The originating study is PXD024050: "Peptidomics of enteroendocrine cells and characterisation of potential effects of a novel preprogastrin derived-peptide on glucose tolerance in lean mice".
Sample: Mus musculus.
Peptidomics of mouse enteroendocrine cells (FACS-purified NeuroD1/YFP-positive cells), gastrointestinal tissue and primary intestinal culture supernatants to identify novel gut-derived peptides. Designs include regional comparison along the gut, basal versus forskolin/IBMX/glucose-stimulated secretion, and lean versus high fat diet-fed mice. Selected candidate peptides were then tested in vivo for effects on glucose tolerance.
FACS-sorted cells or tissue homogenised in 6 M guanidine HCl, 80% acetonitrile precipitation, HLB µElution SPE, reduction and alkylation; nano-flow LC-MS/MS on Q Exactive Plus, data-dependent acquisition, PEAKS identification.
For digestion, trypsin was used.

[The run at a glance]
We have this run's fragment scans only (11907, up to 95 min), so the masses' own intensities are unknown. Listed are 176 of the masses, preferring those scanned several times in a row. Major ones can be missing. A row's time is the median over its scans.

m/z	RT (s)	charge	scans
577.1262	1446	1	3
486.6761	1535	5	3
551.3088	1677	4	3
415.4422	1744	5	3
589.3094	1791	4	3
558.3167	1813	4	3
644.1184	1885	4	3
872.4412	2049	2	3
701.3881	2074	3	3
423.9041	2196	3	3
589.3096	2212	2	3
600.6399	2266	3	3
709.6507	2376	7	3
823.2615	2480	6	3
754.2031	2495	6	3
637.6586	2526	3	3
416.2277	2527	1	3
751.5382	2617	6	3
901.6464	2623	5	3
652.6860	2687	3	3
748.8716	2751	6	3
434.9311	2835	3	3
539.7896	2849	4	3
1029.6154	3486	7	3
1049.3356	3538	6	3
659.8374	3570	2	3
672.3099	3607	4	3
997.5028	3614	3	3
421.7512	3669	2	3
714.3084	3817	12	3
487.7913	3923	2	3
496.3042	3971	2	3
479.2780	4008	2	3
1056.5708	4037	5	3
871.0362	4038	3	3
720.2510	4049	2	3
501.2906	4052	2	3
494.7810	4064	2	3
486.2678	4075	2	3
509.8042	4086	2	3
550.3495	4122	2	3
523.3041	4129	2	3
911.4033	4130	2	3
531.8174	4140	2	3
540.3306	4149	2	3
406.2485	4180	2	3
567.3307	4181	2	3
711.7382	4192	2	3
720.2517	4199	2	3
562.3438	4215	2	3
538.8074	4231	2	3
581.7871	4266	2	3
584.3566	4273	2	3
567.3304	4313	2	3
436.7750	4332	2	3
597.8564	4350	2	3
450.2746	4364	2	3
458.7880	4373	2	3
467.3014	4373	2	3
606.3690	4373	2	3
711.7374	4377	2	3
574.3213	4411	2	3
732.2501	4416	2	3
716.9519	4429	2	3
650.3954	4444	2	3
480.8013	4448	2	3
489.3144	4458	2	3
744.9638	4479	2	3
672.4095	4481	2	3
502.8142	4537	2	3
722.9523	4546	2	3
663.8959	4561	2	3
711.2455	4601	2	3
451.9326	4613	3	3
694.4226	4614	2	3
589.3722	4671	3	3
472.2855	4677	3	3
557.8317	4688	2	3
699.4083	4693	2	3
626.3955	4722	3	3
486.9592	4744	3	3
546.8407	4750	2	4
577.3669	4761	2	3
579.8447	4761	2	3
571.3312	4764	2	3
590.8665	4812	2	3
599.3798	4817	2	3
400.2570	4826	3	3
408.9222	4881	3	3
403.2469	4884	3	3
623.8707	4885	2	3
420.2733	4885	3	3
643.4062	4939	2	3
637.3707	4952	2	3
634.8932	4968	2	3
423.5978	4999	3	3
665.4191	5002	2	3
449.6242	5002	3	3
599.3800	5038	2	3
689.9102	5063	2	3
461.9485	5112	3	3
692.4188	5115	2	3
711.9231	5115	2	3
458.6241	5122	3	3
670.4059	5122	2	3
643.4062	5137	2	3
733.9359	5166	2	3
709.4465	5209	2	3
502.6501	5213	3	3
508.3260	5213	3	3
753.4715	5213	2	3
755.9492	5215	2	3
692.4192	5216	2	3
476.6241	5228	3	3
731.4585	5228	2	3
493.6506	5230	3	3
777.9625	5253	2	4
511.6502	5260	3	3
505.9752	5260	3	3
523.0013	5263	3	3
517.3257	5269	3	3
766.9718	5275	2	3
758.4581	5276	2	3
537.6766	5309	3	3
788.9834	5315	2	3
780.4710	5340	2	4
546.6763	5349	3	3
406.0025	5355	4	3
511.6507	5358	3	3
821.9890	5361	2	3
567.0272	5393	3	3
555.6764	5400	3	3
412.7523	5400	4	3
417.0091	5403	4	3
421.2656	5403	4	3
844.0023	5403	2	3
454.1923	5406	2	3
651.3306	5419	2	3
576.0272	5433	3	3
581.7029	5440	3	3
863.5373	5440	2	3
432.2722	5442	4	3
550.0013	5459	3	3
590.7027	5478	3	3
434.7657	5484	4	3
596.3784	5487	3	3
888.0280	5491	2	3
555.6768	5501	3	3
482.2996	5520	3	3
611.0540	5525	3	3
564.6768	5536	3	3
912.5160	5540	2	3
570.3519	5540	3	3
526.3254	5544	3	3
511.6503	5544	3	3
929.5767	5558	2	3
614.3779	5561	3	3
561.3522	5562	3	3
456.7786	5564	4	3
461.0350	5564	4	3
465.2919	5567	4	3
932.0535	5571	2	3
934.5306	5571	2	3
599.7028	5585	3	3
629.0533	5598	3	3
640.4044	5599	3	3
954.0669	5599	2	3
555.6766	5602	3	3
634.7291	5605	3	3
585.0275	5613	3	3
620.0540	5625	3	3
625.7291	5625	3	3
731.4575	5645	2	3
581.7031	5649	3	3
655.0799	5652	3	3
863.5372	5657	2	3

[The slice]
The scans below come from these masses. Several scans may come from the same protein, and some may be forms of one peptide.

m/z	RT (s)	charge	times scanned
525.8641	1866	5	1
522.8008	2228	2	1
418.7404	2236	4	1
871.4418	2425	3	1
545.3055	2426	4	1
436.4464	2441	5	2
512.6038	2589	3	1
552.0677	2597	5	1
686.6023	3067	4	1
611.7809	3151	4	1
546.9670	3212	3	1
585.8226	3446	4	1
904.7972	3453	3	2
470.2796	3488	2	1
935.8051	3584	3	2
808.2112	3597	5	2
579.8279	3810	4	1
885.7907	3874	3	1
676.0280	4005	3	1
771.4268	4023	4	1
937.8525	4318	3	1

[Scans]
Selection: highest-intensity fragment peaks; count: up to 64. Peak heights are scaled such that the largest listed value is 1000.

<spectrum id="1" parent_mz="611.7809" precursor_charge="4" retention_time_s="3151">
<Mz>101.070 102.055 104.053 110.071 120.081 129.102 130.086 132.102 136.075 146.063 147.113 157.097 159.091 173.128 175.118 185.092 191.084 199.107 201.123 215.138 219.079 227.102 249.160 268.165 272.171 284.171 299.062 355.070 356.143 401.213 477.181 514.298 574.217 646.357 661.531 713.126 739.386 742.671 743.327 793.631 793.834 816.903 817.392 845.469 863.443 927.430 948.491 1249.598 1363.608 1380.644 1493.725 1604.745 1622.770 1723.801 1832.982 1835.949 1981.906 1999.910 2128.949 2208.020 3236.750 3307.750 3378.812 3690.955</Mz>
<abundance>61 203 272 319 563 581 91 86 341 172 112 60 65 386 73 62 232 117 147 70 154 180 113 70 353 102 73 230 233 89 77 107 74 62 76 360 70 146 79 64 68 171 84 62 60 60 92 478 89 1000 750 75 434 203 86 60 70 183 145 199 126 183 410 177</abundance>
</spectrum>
Proposed sequence: MSPEEFTEIMNQREQFYHK
Confidence: 0.99
Alternatives: -
From: Hydroxymethylglutaryl-CoA synthase, mitochondrial (Hmgcs2, P54869)
Annotated peaks: y1 +K (147.11), y2 +H (284.17), y9 (1249.60), y10 +M (1380.64), y11 +I (1493.73), y12 +E (1622.77), y13 +T (1723.80), y15 +EF (1999.91), y16 +E (2128.95), y17(3+) +P (742.67), b2 +MS (219.08), b5 +PEE (574.22), y1-18 (129.10), y1-17 (130.09), y10-17 (1363.61), y12-18 (1604.75), y14-17(2+) (927.43), y15-18 (1981.91), y17-18 (2208.02), a2 (191.08), internal SP-28 (157.10), internal SP (185.09), internal PE-28 (199.11), internal PE (227.10), internal PEE (356.14), immonium Q (101.07), immonium E (102.06), immonium M (104.05), immonium H (110.07), immonium F (120.08), immonium Y (136.08)

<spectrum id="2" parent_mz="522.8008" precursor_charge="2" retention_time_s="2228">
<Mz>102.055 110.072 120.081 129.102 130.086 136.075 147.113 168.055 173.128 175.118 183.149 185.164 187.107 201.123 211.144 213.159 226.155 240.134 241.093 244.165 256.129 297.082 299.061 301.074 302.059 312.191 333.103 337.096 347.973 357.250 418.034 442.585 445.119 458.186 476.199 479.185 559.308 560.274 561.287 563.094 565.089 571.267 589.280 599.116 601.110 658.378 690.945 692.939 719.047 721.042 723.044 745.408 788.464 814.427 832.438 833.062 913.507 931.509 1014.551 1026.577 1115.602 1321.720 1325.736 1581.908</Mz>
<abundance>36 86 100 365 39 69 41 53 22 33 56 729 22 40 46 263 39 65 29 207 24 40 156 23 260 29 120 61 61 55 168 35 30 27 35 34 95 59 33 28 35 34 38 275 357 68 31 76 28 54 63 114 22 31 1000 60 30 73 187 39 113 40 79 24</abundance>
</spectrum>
Proposed sequence: LVSSVSDLPK
Confidence: 0.99
Alternatives: -
From: Hydroxymethylglutaryl-CoA synthase, mitochondrial (Hmgcs2, P54869)
Annotated peaks: y1 +K (147.11), y2 +P (244.17), y3 +L (357.25), y5 +SD (559.31), y6 +V (658.38), y7 +S (745.41), y8 +S (832.44), y9 +V (931.51), b2 +LV (213.16), y1-18 (129.10), y1-17 (130.09), y2-18 (226.16), y8-18 (814.43), a2 (185.16), internal LP-28 (183.15), internal VS (187.11), internal LP (211.14)

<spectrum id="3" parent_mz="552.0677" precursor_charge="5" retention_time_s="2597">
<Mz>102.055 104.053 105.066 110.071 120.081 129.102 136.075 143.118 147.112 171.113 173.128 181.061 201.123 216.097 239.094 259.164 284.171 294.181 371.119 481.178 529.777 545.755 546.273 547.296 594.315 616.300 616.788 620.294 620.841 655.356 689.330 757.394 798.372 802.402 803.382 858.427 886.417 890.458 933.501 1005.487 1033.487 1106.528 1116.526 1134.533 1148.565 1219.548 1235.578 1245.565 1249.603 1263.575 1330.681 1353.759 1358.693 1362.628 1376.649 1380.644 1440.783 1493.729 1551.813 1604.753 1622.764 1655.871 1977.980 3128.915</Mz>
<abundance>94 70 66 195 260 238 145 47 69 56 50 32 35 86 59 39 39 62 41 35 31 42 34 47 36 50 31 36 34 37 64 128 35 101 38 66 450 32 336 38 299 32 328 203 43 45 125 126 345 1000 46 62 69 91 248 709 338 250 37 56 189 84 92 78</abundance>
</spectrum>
Against scan 1, the neutral mass is about 312.21 Da heavier. Recurring here: that scan's y1, y2, y9, y10, y11 and y12. Shifted by that mass: that scan's b5 to 886.42 (b7 here).
Proposed sequence: RRMSPEEFTEIMNQREQFYHK
Confidence: 0.90
Alternatives: -
From: Hydroxymethylglutaryl-CoA synthase, mitochondrial (Hmgcs2, P54869)
Annotated peaks: y1 +K (147.11), y2 +H (284.17), y9 (1249.60), y10 +M (1380.64), y11 +I (1493.73), y12 +E (1622.76), b7 (886.42), b8 +F (1033.49), b9 +T (1134.53), b10 +E (1263.58), b11 +I (1376.65), y1-18 (129.10), y9-18(2+) (616.30), y9-17(2+) (616.79), y10-18 (1362.63), y12-18 (1604.75), y12-17(2+) (803.38), b9-18 (1116.53), b10-18 (1245.57), a7 (858.43), a8 (1005.49), a10 (1235.58), immonium E (102.06), immonium M (104.05), immonium H (110.07), immonium F (120.08), immonium Y (136.08)

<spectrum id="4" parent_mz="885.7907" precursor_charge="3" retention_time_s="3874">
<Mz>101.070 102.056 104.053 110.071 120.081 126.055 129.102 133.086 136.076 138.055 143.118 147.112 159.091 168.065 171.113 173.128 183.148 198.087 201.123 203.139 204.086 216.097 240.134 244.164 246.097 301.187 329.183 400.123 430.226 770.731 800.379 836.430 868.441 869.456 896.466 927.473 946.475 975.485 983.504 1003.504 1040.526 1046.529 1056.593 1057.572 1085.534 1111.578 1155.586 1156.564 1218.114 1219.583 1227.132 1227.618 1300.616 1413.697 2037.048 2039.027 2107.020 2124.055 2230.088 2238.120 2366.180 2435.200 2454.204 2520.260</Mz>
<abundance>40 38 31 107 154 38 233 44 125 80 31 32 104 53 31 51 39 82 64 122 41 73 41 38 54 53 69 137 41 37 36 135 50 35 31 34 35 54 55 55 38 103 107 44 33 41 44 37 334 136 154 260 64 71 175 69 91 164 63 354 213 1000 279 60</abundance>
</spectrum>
Proposed sequence: GSAITGPVAKECADLWPRIASNAGSIA
Confidence: 0.90
Alternatives: -
From: Large ribosomal subunit protein uL14 (Rpl23, P62830)
Annotated peaks: y2 +IA (203.14), y11 (1056.59), b3 +GSA (216.10), b4 +I (329.18), b5 +T (430.23), b14 (1300.62), b15 +L (1413.70), b16(2+) +W (800.38), b19(2+) +PRI (983.50), b20 +A (2037.05), b21 +S (2124.06), b22 +N (2238.12), b24 +AG (2366.18), b25(2+) +S (1227.13), y23-17(2+) (1155.59), b3-18 (198.09), b21-17 (2107.02), b25-18 (2435.20), b25-18(2+) (1218.11), a4 (301.19), internal VA-28 (143.12), internal VA (171.11), internal SI-28 (173.13), internal SI (201.12), immonium E (102.06), immonium W (159.09)

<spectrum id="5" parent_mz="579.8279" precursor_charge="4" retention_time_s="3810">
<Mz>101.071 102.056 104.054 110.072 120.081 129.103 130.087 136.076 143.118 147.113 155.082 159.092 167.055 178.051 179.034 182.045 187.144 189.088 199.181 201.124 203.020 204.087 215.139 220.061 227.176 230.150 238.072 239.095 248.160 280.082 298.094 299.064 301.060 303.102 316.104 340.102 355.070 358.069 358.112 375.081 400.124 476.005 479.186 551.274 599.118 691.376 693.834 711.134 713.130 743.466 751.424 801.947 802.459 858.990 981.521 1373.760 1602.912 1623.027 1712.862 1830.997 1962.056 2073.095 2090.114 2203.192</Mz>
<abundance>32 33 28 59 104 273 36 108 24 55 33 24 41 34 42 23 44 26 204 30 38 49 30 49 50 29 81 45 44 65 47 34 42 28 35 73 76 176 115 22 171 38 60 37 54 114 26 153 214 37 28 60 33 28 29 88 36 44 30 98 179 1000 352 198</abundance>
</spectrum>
Proposed sequence: LLQMDLTKAEDISRVLEITK
Confidence: 0.90
Alternatives: -
From: 11-beta-hydroxysteroid dehydrogenase type 2 (Hsd11b2, P51661)
Annotated peaks: y1 +K (147.11), y2 +T (248.16), y12 (1373.76), y13(2+) +K (751.42), y14 +T (1602.91), y14(2+) (801.95), y16 +DL (1831.00), y17 +M (1962.06), y17(2+) (981.52), y18 +Q (2090.11), y19 +L (2203.19), b2 +LL (227.18), y1-18 (129.10), y1-17 (130.09), y2-18 (230.15), y18-17 (2073.10), a2 (199.18), internal LT-28 (187.14), internal IS (201.12), internal LT (215.14), immonium Q (101.07), immonium E (102.06), immonium M (104.05)

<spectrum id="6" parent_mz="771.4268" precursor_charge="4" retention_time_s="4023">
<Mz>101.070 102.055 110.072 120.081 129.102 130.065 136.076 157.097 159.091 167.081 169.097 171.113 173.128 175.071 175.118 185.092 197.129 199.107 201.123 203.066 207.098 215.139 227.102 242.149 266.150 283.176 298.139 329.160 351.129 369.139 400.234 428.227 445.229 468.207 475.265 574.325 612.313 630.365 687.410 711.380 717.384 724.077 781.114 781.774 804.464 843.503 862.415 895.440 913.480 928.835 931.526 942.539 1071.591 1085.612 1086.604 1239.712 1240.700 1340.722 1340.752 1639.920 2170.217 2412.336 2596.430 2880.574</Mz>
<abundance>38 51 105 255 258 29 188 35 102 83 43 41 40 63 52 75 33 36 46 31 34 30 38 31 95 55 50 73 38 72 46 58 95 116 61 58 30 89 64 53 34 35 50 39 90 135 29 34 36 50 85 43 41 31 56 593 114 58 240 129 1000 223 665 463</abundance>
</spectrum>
Proposed sequence: DSPSVWAAVPGKTFVSITPAEVGVLVGKDR
Confidence: 0.90
Alternatives: -
From: Profilin-1 (Pfn1, P62962)
Annotated peaks: y1 +R (175.12), y4 +GKD (475.27), y4(3+) (159.09), y5 +V (574.33), y6 +L (687.41), y8 +GV (843.50), y12 (1239.71), y13 +T (1340.75), y16 +VSI (1639.92), y21 (2170.22), y21(2+) (1085.61), y21(3+) (724.08), y24(3+) +AAV (804.46), y28 (2880.57), b2 +DS (203.07), y3-18 (400.23), b4-18 (369.14), b5-18 (468.21), b9-18 (895.44), b18-18(2+) (913.48), a2 (175.07), internal VG-28 (129.10), internal VG (157.10), internal SP-18 (167.08), internal PA (169.10), internal AV (171.11), internal SI-28 (173.13), internal SP (185.09), internal VP (197.13), internal TP (199.11), internal SI (201.12), internal IT (215.14), internal AAV (242.15), internal PGK (283.18), internal PAE (298.14), internal WAA (329.16), internal VWAA (428.23), internal PSVWAA (612.31), immonium E (102.06), immonium F (120.08)

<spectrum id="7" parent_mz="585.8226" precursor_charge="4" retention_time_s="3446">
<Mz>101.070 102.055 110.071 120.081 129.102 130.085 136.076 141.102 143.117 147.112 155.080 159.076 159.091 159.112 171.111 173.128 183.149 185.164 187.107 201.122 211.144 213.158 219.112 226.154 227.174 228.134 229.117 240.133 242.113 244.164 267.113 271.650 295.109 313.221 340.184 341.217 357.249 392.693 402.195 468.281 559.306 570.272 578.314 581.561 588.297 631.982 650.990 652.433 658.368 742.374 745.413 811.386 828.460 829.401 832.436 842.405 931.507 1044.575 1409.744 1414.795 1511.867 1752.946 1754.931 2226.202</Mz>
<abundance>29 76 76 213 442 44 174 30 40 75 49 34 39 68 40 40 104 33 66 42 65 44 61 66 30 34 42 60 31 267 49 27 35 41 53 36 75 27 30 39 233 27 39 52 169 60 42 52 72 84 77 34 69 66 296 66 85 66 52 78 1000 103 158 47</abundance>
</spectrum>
Relative to scan 2, this peptide measures about 1295.67 Da heavier. Shared peaks include that scan's y1, y2, y3, y5, y6, y7, y8 and y9.
Proposed sequence: VSKDASPGSPLEKLVSSVSDLPK
Confidence: 0.99
Alternatives: -
From: Hydroxymethylglutaryl-CoA synthase, mitochondrial (Hmgcs2, P54869)
Annotated peaks: y1 +K (147.11), y2 +P (244.16), y3 +L (357.25), y5 +SD (559.31), y6 +V (658.37), y7 +S (745.41), y8 +S (832.44), y9 +V (931.51), y13 (1414.80), y14 +P (1511.87), y16(2+) +GS (828.46), y17 +P (1752.95), b2 +VS (187.11), b6 (588.30), b8 +PG (742.37), b9 +S (829.40), b14 (1409.74), y1-18 (129.10), y1-17 (130.09), y2-18 (226.15), b9-18 (811.39), a2 (159.11), prec-17(4+) (581.56), internal PG (155.08), internal AS (159.08), internal PL-28 (183.15), internal LV-28 (185.16), internal DL-28 (201.12), internal PL (211.14), internal LV (213.16), internal DL (229.12), internal SPG (242.11), internal PLE (340.18), internal SKDA (402.20), internal PLEK (468.28), immonium E (102.06)

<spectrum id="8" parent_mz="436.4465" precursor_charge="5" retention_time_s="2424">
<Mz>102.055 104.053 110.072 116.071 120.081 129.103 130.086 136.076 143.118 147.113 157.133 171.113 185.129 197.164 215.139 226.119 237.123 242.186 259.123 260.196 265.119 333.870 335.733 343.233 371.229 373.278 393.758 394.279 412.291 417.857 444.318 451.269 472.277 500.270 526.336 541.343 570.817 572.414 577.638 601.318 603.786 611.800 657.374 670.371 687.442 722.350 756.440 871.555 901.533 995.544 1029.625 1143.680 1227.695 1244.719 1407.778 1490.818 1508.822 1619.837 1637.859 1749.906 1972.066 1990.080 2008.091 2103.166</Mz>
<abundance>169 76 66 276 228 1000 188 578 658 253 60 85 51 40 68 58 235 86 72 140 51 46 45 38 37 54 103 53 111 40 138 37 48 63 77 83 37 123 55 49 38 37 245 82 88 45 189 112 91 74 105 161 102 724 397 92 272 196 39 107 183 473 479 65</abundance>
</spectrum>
Proposed sequence: GLKLEETYTNKDVDKALLK
Confidence: 0.99
Alternatives: -
From: Hydroxymethylglutaryl-CoA synthase, mitochondrial (Hmgcs2, P54869)
Annotated peaks: y1 +K (147.11), y2 +L (260.20), y3 +L (373.28), y4 +A (444.32), y5 +K (572.41), y6 +D (687.44), y7(2+) +V (393.76), y8 +D (901.53), y8(2+) (451.27), y9 +K (1029.63), y10 +N (1143.68), y11 +T (1244.72), y12 +Y (1407.78), y13 +T (1508.82), y14 +E (1637.86), y17 +KLE (2008.09), b2 +GL (171.11), b4 +KL (412.29), b5 +E (541.34), b6 +E (670.37), y1-18 (129.10), y1-17 (130.09), y2-18 (242.19), y11-17 (1227.70), y13-18 (1490.82), y14-18 (1619.84), y15-17 (1749.91), y17-18 (1990.08), y17-18(2+) (995.54), y18-18 (2103.17), b4-18 (394.28), a2 (143.12), internal AL-28 (157.13), internal AL (185.13), internal TY-28 (237.12), internal TY (265.12), internal KLE (371.23), internal KLEE (500.27), immonium E (102.06), immonium Y (136.08)

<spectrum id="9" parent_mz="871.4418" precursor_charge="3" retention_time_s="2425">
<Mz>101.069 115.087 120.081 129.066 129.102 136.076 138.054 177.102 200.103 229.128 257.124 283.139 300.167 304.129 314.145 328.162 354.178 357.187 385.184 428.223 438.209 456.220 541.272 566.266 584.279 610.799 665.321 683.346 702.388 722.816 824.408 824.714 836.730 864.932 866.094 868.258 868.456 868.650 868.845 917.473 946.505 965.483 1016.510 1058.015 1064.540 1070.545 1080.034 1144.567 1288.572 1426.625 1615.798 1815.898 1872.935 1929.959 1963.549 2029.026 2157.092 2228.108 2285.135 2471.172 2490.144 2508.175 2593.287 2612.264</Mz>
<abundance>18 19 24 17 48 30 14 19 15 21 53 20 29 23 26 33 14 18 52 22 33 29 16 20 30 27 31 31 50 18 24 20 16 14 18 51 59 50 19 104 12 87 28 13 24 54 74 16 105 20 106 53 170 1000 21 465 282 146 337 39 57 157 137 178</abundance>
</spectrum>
Proposed sequence: AAGGAGAQVGGSISSGSSASSVTVTRSFR
Confidence: 0.90
Alternatives: -
From: Prelamin-A/C (Lmna, P48678)
Annotated peaks: y16 (1615.80), y18 +SI (1815.90), y19 +G (1872.94), y20 +G (1929.96), y20(2+) (965.48), y21 +V (2029.03), y22 +Q (2157.09), y23 +A (2228.11), y24 +G (2285.14), b3 +AAG (200.10), b4 +G (257.12), b5 +A (328.16), b6 +G (385.18), b7 +A (456.22), b8 +Q (584.28), b9 +V (683.35), b7-18 (438.21), b8-18 (566.27), a2 (115.09), a4 (229.13), a5 (300.17), a6 (357.19), a7 (428.22), internal AG (129.07), immonium Q (101.07), immonium F (120.08)

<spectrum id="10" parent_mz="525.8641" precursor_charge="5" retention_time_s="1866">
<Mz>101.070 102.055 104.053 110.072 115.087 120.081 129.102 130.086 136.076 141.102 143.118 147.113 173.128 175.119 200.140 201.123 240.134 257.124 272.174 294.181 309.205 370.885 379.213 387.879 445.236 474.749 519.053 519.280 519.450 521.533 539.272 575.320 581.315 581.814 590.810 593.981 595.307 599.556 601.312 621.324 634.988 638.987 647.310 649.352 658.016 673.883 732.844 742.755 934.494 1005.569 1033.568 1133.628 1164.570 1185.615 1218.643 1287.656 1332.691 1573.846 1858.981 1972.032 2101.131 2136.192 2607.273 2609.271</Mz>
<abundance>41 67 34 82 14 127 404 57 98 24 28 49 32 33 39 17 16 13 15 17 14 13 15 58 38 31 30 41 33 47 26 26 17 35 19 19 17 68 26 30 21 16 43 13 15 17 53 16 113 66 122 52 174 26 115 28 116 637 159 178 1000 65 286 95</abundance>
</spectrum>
Proposed sequence: GRAVQHREVQGNESETFRSYFK
Confidence: 0.99
Alternatives: -
From: Villin-1 (Vil1, Q62468)
Annotated peaks: y1 +K (147.11), y2 +F (294.18), y7(2+) (474.75), y8(2+) +E (539.27), y9 +S (1164.57), y10(2+) +E (647.31), y12(2+) +GN (732.84), b6 (649.35), b8 +RE (934.49), b9 +V (1033.57), b10(2+) +Q (581.32), b10(3+) (387.88), b11 +G (1218.64), b12 +N (1332.69), y1-18 (129.10), y1-17 (130.09), b11-17(2+) (601.31), a9 (1005.57), immonium Q (101.07), immonium E (102.06), immonium H (110.07), immonium F (120.08), immonium Y (136.08)

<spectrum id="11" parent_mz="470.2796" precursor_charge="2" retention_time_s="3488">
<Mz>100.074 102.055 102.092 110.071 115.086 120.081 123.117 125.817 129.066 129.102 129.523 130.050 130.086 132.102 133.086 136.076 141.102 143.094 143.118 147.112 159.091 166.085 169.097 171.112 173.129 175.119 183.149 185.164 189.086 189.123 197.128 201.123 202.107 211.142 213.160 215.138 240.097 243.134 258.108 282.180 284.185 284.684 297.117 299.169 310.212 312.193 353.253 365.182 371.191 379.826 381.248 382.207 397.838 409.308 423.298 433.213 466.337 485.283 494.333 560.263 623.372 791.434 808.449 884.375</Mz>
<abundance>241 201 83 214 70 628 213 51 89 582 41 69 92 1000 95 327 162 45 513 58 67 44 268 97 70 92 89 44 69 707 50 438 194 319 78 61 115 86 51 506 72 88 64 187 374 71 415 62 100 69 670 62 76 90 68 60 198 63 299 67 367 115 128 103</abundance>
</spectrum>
Proposed sequence: APLVLEQGL
Confidence: 0.99
Alternatives: -
From: Hydroxymethylglutaryl-CoA synthase, mitochondrial (Hmgcs2, P54869)
Annotated peaks: y1 +L (132.10), y2 +G (189.12), b2 +AP (169.10), b3 +L (282.18), b4 +V (381.25), b5 +L (494.33), b6 +E (623.37), b8 +QG (808.45), y2-18 (171.11), y3-18 (299.17), b8-17 (791.43), a2 (141.10), a4 (353.25), a5 (466.34), internal PLV (310.21), internal LEQ (371.19), internal PLVL (423.30), immonium E (102.06)

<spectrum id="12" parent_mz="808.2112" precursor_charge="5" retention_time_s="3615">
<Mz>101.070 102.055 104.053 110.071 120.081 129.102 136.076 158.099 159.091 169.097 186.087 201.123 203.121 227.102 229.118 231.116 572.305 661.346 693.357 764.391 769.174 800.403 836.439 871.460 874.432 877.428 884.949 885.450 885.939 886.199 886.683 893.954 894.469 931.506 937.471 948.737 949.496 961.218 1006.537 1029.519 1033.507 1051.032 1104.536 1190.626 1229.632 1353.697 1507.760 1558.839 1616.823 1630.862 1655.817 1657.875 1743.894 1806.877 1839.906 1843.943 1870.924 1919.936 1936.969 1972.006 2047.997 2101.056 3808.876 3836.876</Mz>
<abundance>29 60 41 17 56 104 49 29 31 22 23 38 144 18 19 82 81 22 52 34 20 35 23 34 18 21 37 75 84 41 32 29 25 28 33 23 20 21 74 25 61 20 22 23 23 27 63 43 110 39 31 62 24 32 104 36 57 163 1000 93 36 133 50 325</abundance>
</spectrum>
Proposed sequence: MVADTISRTEKQVVVEGQEPANFWMALGGKAPYANTK
Confidence: 0.90
Alternatives: -
From: Villin-1 (Vil1, Q62468)
Annotated peaks: y6 (693.36), y7 +A (764.39), y9 +GK (949.50), y10 +G (1006.54), y13(2+) +MAL (661.35), y14 +W (1507.76), y16(2+) +NF (884.95), y17 +A (1839.91), y18 +P (1936.97), y19(2+) +E (1033.51), b2 +MV (231.12), b8 (874.43), b10 +TE (1104.54), b14 (1558.84), b15 +V (1657.88), b17 +EG (1843.94), b18 +Q (1972.01), b19 +E (2101.06), b19(2+) (1051.03), y1-18 (129.10), y9-18 (931.51), y18-17 (1919.94), y19-18 (2048.00), b16-17(2+) (885.45), a2 (203.12), internal PA (169.10), internal GQ (186.09), internal IS (201.12), internal EP (227.10), internal VE (229.12), immonium Q (101.07), immonium E (102.06), immonium M (104.05), immonium F (120.08), immonium Y (136.08), immonium W (159.09)

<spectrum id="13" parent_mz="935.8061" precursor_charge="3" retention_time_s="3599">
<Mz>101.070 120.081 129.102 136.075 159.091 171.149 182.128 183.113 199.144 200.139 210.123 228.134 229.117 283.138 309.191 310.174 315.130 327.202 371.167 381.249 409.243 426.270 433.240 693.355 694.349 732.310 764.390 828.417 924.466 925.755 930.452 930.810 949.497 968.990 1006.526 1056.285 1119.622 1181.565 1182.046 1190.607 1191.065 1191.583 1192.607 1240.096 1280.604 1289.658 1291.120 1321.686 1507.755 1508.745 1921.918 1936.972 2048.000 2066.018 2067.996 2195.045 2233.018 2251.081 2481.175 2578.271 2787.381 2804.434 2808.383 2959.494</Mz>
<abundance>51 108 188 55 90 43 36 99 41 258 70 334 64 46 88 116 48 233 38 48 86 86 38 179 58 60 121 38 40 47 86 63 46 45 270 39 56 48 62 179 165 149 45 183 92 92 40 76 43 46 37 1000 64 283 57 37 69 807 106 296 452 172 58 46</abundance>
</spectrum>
Compared with scan 12, the neutral mass is about 1231.62 Da lighter. Shared peaks include scan 12's y6, y7, y9, y10, y14 and y18.
Proposed sequence: QVVVEGQEPANFWMALGGKAPYANTK
Confidence: 0.99
Alternatives: -
From: Villin-1 (Vil1, Q62468)
Annotated peaks: y4 (433.24), y6 +PY (693.36), y7 +A (764.39), y9 +GK (949.50), y10 +G (1006.53), y11 +L (1119.62), y13 +MA (1321.69), y14 +W (1507.76), y18 (1936.97), y18(2+) (968.99), y19 +E (2066.02), y21 +GQ (2251.08), y23(2+) +VE (1240.10), y24 +V (2578.27), y24(2+) (1289.66), b2 +QV (228.13), b3 +V (327.20), b4 +V (426.27), y1-18 (129.10), y19-18 (2048.00), y22-18(2+) (1181.57), y22-17(2+) (1182.05), b2-18 (210.12), b3-18 (309.19), b3-17 (310.17), b4-17 (409.24), b12-18 (1280.60), a1 (101.07), a2 (200.14), internal VV-28 (171.15), internal VV (199.14), internal VE (229.12), internal PAN (283.14), internal EGQ (315.13), immonium F (120.08), immonium Y (136.08), immonium W (159.09)

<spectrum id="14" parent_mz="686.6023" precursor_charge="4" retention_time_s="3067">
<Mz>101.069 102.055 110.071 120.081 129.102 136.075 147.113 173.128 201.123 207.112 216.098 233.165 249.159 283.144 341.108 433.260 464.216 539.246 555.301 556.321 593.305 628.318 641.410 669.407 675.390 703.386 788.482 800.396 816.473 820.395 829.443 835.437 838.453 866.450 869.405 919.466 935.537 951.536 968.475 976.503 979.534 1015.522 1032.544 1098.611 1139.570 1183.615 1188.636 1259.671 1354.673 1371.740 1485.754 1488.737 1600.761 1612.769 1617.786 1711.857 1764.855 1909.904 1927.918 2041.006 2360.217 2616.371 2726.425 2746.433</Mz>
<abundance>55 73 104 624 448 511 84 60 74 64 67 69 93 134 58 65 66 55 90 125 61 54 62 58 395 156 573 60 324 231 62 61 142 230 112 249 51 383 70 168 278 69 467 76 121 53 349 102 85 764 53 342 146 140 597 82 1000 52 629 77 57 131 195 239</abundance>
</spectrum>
Proposed sequence: RKDGVFLYFEDNAGVIVNNKGEMK
Confidence: 0.99
Alternatives: -
From: Large ribosomal subunit protein uL14 (Rpl23, P62830)
Annotated peaks: y1 +K (147.11), y4 +GEM (464.22), y7 +NNK (820.40), y8 +V (919.47), y9 +I (1032.54), y11 +GV (1188.64), y12 +A (1259.67), y14 +DN (1488.74), y15 +E (1617.79), y16 +F (1764.86), y17 +Y (1927.92), y18 +L (2041.01), b5 (556.32), b6 +F (703.39), b7 +L (816.47), b8 +Y (979.53), b14 (1612.77), y1-18 (129.10), y9-17 (1015.52), y15-17 (1600.76), y15-18(2+) (800.40), y17-18 (1909.90), a6 (675.39), a8 (951.54), immonium E (102.06), immonium F (120.08), immonium Y (136.08)

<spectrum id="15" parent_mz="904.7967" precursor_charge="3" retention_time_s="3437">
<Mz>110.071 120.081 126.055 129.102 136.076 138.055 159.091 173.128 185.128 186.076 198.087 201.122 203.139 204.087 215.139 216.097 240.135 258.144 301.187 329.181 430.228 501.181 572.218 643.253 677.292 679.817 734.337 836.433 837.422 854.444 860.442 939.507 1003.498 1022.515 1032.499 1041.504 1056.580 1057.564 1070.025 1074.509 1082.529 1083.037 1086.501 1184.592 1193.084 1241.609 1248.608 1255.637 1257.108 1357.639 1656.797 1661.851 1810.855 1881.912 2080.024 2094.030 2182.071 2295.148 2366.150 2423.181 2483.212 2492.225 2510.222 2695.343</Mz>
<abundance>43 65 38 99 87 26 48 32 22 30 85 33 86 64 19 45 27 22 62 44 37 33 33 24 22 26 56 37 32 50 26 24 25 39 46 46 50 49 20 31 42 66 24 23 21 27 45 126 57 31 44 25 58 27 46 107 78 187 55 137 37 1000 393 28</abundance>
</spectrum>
Compared with scan 4, the neutral mass is about 57.02 Da heavier. Shared peaks include that scan's b3, b4, b5, y2 and y11. Moved by the same mass, divided by the ion's charge: scan 4's b14 to 1357.64, b22 to 2295.15, b24 to 2423.18, b25(2+) to 1255.64.
Proposed sequence: GSAITGPVAKEC(cam)ADLWPRIASNAGSIA
Confidence: 0.90
Alternatives: -
From: Large ribosomal subunit protein uL14 (Rpl23, P62830)
Annotated peaks: y2 +IA (203.14), y11 (1056.58), b3 +GSA (216.10), b4 +I (329.18), b5 +T (430.23), b14 (1357.64), b16 +LW (1656.80), b22 (2295.15), b24 +AG (2423.18), b25 +S (2510.22), b25(2+) (1255.64), y2-18 (185.13), b3-18 (198.09), b19-17(2+) (1003.50), b25-18 (2492.23), a4 (301.19), internal SI-28 (173.13), internal SI (201.12), internal IT (215.14), internal KE-18 (240.14), internal KE (258.14), immonium W (159.09)

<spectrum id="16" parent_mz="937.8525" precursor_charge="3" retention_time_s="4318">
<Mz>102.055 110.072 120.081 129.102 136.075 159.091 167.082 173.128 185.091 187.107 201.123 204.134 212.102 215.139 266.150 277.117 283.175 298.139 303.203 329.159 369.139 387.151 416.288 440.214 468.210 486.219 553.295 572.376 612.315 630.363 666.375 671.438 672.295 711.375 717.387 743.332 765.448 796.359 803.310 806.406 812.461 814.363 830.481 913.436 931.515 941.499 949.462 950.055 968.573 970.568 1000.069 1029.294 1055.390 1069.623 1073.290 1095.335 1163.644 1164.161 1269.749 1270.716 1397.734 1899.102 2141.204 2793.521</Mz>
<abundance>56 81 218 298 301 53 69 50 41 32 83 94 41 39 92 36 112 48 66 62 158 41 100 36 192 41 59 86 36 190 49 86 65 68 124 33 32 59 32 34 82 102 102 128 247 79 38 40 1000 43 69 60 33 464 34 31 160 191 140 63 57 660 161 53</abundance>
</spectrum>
Relative to scan 6, the neutral mass is about 271.14 Da lighter. Moved by the same mass, divided by the ion's charge: that scan's y12 to 968.57 (y10 here), y13 to 1069.62 (y11 here), y21 to 1899.10 (y19 here), y21(2+) to 950.06 (y19(2+) here).
Proposed sequence: DSPSVWAAVPGKTFVSITPAEVGVLVGK
Confidence: 0.99
Alternatives: -
From: Profilin-1 (Pfn1, P62962)
Annotated peaks: y2 +GK (204.13), y3 +V (303.20), y4 +L (416.29), y6 +GV (572.38), y7 +V (671.44), y10 +PAE (968.57), y11 +T (1069.62), y13 +SI (1269.75), y19 (1899.10), y19(2+) (950.06), y23(2+) (1163.64), b4 (387.15), b5 +V (486.22), b6 +W (672.30), b7 +A (743.33), b8 +A (814.36), b9 +V (913.44), y1-18 (129.10), y2-17 (187.11), b4-18 (369.14), b5-18 (468.21), b8-18 (796.36), b16-18(2+) (806.41), internal SP-18 (167.08), internal SI-28 (173.13), internal SP (185.09), internal SI (201.12), internal IT (215.14), internal PGK (283.18), internal PAE (298.14), internal WAA (329.16), internal PAEVGV (553.30), internal PSVWAA (612.32), internal PGKTFV (630.36), immonium E (102.06), immonium F (120.08), immonium W (159.09)

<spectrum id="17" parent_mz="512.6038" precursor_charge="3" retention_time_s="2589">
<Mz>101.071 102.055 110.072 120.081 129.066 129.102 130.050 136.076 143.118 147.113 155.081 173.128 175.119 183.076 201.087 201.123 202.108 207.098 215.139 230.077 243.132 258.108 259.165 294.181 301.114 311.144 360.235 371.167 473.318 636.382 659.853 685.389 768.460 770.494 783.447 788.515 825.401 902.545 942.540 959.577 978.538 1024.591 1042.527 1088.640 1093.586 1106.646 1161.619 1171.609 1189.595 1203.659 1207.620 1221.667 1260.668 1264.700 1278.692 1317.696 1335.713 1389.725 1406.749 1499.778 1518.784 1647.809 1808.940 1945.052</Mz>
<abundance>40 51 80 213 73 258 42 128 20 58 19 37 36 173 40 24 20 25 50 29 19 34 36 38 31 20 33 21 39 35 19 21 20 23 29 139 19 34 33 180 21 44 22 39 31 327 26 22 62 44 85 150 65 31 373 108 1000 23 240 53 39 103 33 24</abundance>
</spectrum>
Proposed sequence: (ac)-SAGGDFGNPLRKFK
Confidence: 0.99
Alternatives: -
From: Ras-related protein Rab-6A (Rab6a, P35279) (or a close relative)
Annotated peaks: y1 +K (147.11), y2 +F (294.18), y6 (788.52), y8 +GN (959.58), y9 +F (1106.65), y10 +D (1221.67), y11 +G (1278.69), y12 +G (1335.71), y13 +A (1406.75), b1 +(ac)-S (130.05), b2 +A (201.09), b3 +G (258.11), y1-18 (129.10), y10-18 (1203.66), y12-18 (1317.70), y12-17(2+) (659.85), y13-17 (1389.73), b2-18 (183.08), a1 (102.06), internal AG-28 (101.07), internal AG (129.07), internal GGD (230.08), internal AGGD (301.11), immonium F (120.08)

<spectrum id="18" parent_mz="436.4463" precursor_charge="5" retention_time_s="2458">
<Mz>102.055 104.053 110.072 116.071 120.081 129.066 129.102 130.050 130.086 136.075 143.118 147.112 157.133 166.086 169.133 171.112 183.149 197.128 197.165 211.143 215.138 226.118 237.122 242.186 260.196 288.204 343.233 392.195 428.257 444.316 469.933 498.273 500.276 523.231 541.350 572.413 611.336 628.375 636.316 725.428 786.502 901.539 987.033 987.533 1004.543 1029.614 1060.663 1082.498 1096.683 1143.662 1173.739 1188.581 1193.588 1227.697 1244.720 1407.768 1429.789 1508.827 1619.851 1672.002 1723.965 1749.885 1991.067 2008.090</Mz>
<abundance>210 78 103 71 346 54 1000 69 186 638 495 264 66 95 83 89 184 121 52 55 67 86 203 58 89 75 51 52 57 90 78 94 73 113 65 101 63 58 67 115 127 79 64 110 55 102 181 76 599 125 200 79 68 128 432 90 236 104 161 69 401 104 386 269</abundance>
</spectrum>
The same precursor as scan 8. The peaks in common include that scan's y5, y8, y9, y10, y11, y12, y13 and y17.
Proposed sequence: GLKLEETYTNKDVDKALLK
Confidence: 0.99
Alternatives: -
From: Hydroxymethylglutaryl-CoA synthase, mitochondrial (Hmgcs2, P54869)
Annotated peaks: y1 +K (147.11), y2 +L (260.20), y4 +AL (444.32), y5 +K (572.41), y7 +VD (786.50), y8 +D (901.54), y9 +K (1029.61), y10 +N (1143.66), y11 +T (1244.72), y12 +Y (1407.77), y12(3+) (469.93), y13 +T (1508.83), y17 (2008.09), y17(2+) (1004.54), b2 +GL (171.11), y1-18 (129.10), y1-17 (130.09), y2-18 (242.19), y11-17 (1227.70), y14-18 (1619.85), y15-17 (1749.89), y17-17 (1991.07), a2 (143.12), immonium E (102.06), immonium Y (136.08)

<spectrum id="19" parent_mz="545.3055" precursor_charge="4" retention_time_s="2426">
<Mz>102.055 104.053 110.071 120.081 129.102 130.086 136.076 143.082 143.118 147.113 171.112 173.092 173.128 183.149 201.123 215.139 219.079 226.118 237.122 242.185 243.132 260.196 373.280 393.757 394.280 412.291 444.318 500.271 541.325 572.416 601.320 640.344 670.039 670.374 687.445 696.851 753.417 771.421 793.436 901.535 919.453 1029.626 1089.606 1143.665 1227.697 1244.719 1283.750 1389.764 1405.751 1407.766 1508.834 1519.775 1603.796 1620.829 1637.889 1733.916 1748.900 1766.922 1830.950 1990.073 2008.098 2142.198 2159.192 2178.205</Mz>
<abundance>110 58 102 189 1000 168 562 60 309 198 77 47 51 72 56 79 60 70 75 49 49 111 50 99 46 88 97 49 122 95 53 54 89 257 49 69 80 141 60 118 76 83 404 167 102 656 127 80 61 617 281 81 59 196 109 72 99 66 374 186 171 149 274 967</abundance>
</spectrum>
Same neutral mass as scan 18, at another charge. Recurring here: that scan's y5, y8, y9, y10, y11, y12, y13 and y17.
Proposed sequence: GLKLEETYTNKDVDKALLK
Confidence: 0.99
Alternatives: -
From: Hydroxymethylglutaryl-CoA synthase, mitochondrial (Hmgcs2, P54869)
Annotated peaks: y1 +K (147.11), y2 +L (260.20), y3 +L (373.28), y4 +A (444.32), y5 +K (572.42), y6 +D (687.45), y7(2+) +V (393.76), y8 +D (901.54), y9 +K (1029.63), y10 +N (1143.67), y11 +T (1244.72), y12 +Y (1407.77), y13 +T (1508.83), y14 +E (1637.89), y15 +E (1766.92), y17 +KL (2008.10), y17(3+) (670.04), b2 +GL (171.11), b4 +KL (412.29), b5 +E (541.33), b6 +E (670.37), b7 +T (771.42), b12(2+) (696.85), b17(3+) (640.34), y1-18 (129.10), y1-17 (130.09), y2-18 (242.19), y11-17 (1227.70), y12-18 (1389.76), y14-17 (1620.83), y15-18 (1748.90), y17-18 (1990.07), b4-18 (394.28), b7-18 (753.42), a2 (143.12), prec(2+) (1089.61), prec (2178.21), internal LE-28 (215.14), internal LE (243.13), internal KLEE (500.27), immonium E (102.06), immonium Y (136.08)

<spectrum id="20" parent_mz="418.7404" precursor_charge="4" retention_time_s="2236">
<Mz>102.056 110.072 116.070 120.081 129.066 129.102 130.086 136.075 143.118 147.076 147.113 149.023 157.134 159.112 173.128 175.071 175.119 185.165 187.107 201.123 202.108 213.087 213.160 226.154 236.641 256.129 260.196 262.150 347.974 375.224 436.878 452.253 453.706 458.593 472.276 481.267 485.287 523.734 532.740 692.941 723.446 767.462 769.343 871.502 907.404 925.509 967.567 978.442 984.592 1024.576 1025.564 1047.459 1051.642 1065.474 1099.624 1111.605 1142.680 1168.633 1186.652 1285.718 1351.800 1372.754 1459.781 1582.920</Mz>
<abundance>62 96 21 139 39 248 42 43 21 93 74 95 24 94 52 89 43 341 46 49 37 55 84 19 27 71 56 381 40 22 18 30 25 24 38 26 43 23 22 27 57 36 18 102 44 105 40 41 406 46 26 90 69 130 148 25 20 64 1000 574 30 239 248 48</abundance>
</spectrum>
Relative to scan 2, this peptide measures about 627.35 Da heavier. Shared peaks include that scan's b2. Moved by the same mass: scan 2's y2 to 871.50 (y7 here), y3 to 984.59 (y8 here), y5 to 1186.65 (y10 here), y6 to 1285.72 (y11 here), y7 to 1372.75 (y12 here).
Proposed sequence: LVSSVSDLPKRLDSR
Confidence: 0.99
Alternatives: -
From: Hydroxymethylglutaryl-CoA synthase, mitochondrial (Hmgcs2, P54869)
Annotated peaks: y1 +R (175.12), y2 +S (262.15), y7 (871.50), y8 +L (984.59), y9 +D (1099.62), y10 +S (1186.65), y11 +V (1285.72), y12 +S (1372.75), y13 +S (1459.78), b2 +LV (213.16), y8-17 (967.57), y10-18 (1168.63), a2 (185.17), internal SS-28 (147.08), internal VS-28 (159.11), internal SS (175.07), internal VS (187.11), internal PK (226.15)

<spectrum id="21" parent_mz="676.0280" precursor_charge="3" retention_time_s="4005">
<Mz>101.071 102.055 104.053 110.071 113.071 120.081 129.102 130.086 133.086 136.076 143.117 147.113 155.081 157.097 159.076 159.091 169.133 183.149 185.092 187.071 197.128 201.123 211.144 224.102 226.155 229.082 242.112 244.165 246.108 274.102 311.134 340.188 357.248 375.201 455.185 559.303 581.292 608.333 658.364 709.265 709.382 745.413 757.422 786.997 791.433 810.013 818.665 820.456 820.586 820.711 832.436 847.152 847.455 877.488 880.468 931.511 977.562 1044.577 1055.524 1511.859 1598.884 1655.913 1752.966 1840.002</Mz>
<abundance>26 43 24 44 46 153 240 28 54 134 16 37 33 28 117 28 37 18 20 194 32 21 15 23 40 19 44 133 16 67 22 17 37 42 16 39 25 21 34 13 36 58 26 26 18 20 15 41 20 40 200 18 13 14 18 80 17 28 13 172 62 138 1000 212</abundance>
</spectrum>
Relative to scan 7, the neutral mass is about 314.20 Da lighter. Recurring here: that scan's y3, y5, y6, y7, y8, y9, y14 and y17. Moved by the same mass: that scan's b6 to 274.10 (b3 here).
Proposed sequence: DASPGSPLEKLVSSVSDLPK
Confidence: 0.99
Alternatives: -
From: Hydroxymethylglutaryl-CoA synthase, mitochondrial (Hmgcs2, P54869)
Annotated peaks: y1 +K (147.11), y2 +P (244.17), y3 +L (357.25), y5 +SD (559.30), y6 +V (658.36), y7 +S (745.41), y8 +S (832.44), y9 +V (931.51), y10 +L (1044.58), y14 (1511.86), y15 +S (1598.88), y16 +G (1655.91), y17 +P (1752.97), y18 +S (1840.00), b2 +DA (187.07), b3 +S (274.10), y1-18 (129.10), y1-17 (130.09), y2-18 (226.16), y15-17(2+) (791.43), a2 (159.08), a3 (246.11), internal PG (155.08), internal SP-28 (157.10), internal PL-28 (183.15), internal SP (185.09), internal PL (211.14), internal SPG-18 (224.10), internal SPG (242.11), internal PLE (340.19), internal PGSPLE (581.29), immonium E (102.06)

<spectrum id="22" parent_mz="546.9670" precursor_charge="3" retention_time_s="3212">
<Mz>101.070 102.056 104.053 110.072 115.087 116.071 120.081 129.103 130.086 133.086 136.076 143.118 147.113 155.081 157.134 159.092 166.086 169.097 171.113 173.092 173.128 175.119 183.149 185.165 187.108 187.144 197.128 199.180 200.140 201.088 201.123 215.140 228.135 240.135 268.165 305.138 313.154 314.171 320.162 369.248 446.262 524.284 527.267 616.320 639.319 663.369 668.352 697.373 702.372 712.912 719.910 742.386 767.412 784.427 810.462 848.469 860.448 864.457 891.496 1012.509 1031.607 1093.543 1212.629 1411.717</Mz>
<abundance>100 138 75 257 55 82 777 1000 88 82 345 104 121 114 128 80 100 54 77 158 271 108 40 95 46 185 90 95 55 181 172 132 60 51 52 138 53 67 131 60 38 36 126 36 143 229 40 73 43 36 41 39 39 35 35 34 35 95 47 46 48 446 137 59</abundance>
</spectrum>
Proposed sequence: AEIITVSDGRGVKFF
Confidence: 0.99
Alternatives: -
From: Vacuolar protein-sorting-associated protein 25 (Vps25, Q9CQ80)
Annotated peaks: y1 +F (166.09), y2 +F (313.15), y7 (810.46), y9 +SD (1012.51), y11 +TV (1212.63), y12(2+) +I (663.37), y13(2+) +I (719.91), y14(2+) +E (784.43), b2 +AE (201.09), b3 +I (314.17), a2 (173.09), immonium E (102.06), immonium F (120.08)

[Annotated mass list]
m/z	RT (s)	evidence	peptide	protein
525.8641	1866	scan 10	GRAVQHREVQGNESETFRSYFK	Vil1
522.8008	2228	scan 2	LVSSVSDLPK	Hmgcs2
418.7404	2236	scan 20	LVSSVSDLPKRLDSR	Hmgcs2
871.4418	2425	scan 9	AAGGAGAQVGGSISSGSSASSVTVTRSFR	Lmna
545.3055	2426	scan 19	GLKLEETYTNKDVDKALLK	Hmgcs2
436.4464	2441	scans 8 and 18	GLKLEETYTNKDVDKALLK	Hmgcs2
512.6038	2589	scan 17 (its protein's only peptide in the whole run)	(ac)-SAGGDFGNPLRKFK	Rab6a (or a close relative) (rests on one peptide)
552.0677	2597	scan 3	RRMSPEEFTEIMNQREQFYHK	Hmgcs2
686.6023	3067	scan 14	RKDGVFLYFEDNAGVIVNNKGEMK	Rpl23
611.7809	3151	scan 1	MSPEEFTEIMNQREQFYHK	Hmgcs2
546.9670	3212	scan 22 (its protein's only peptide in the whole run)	AEIITVSDGRGVKFF	Vps25 (rests on one peptide)
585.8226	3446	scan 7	VSKDASPGSPLEKLVSSVSDLPK	Hmgcs2
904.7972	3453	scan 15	GSAITGPVAKEC(cam)ADLWPRIASNAGSIA	Rpl23
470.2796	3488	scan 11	APLVLEQGL	Hmgcs2
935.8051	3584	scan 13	QVVVEGQEPANFWMALGGKAPYANTK	Vil1
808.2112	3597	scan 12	MVADTISRTEKQVVVEGQEPANFWMALGGKAPYANTK	Vil1
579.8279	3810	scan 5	LLQMDLTKAEDISRVLEITK	Hsd11b2
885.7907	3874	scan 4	GSAITGPVAKECADLWPRIASNAGSIA	Rpl23
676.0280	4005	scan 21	DASPGSPLEKLVSSVSDLPK	Hmgcs2
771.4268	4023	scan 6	DSPSVWAAVPGKTFVSITPAEVGVLVGKDR	Pfn1
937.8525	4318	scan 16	DSPSVWAAVPGKTFVSITPAEVGVLVGK	Pfn1

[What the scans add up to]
- Scans 1, 2, 3, 7, 8, 11, 18, 19, 20 and 21: 8 peptides of Hydroxymethylglutaryl-CoA synthase, mitochondrial (Hmgcs2, P54869). These scans cover residues 222-230, 340-358 and 425-473 of its 508 residues.
- Scans 4, 14 and 15: 2 peptides of Large ribosomal subunit protein uL14 (Rpl23, P62830). These scans cover residues 90-140 of its 140 residues.
- Scans 6 and 16: 2 peptides of Profilin-1 (Pfn1, P62962). These scans cover residues 27-56 of its 140 residues.
- Scans 10, 12 and 13: 3 peptides of Villin-1 (Vil1, Q62468). These scans cover residues 91-112 and 572-608 of its 827 residues.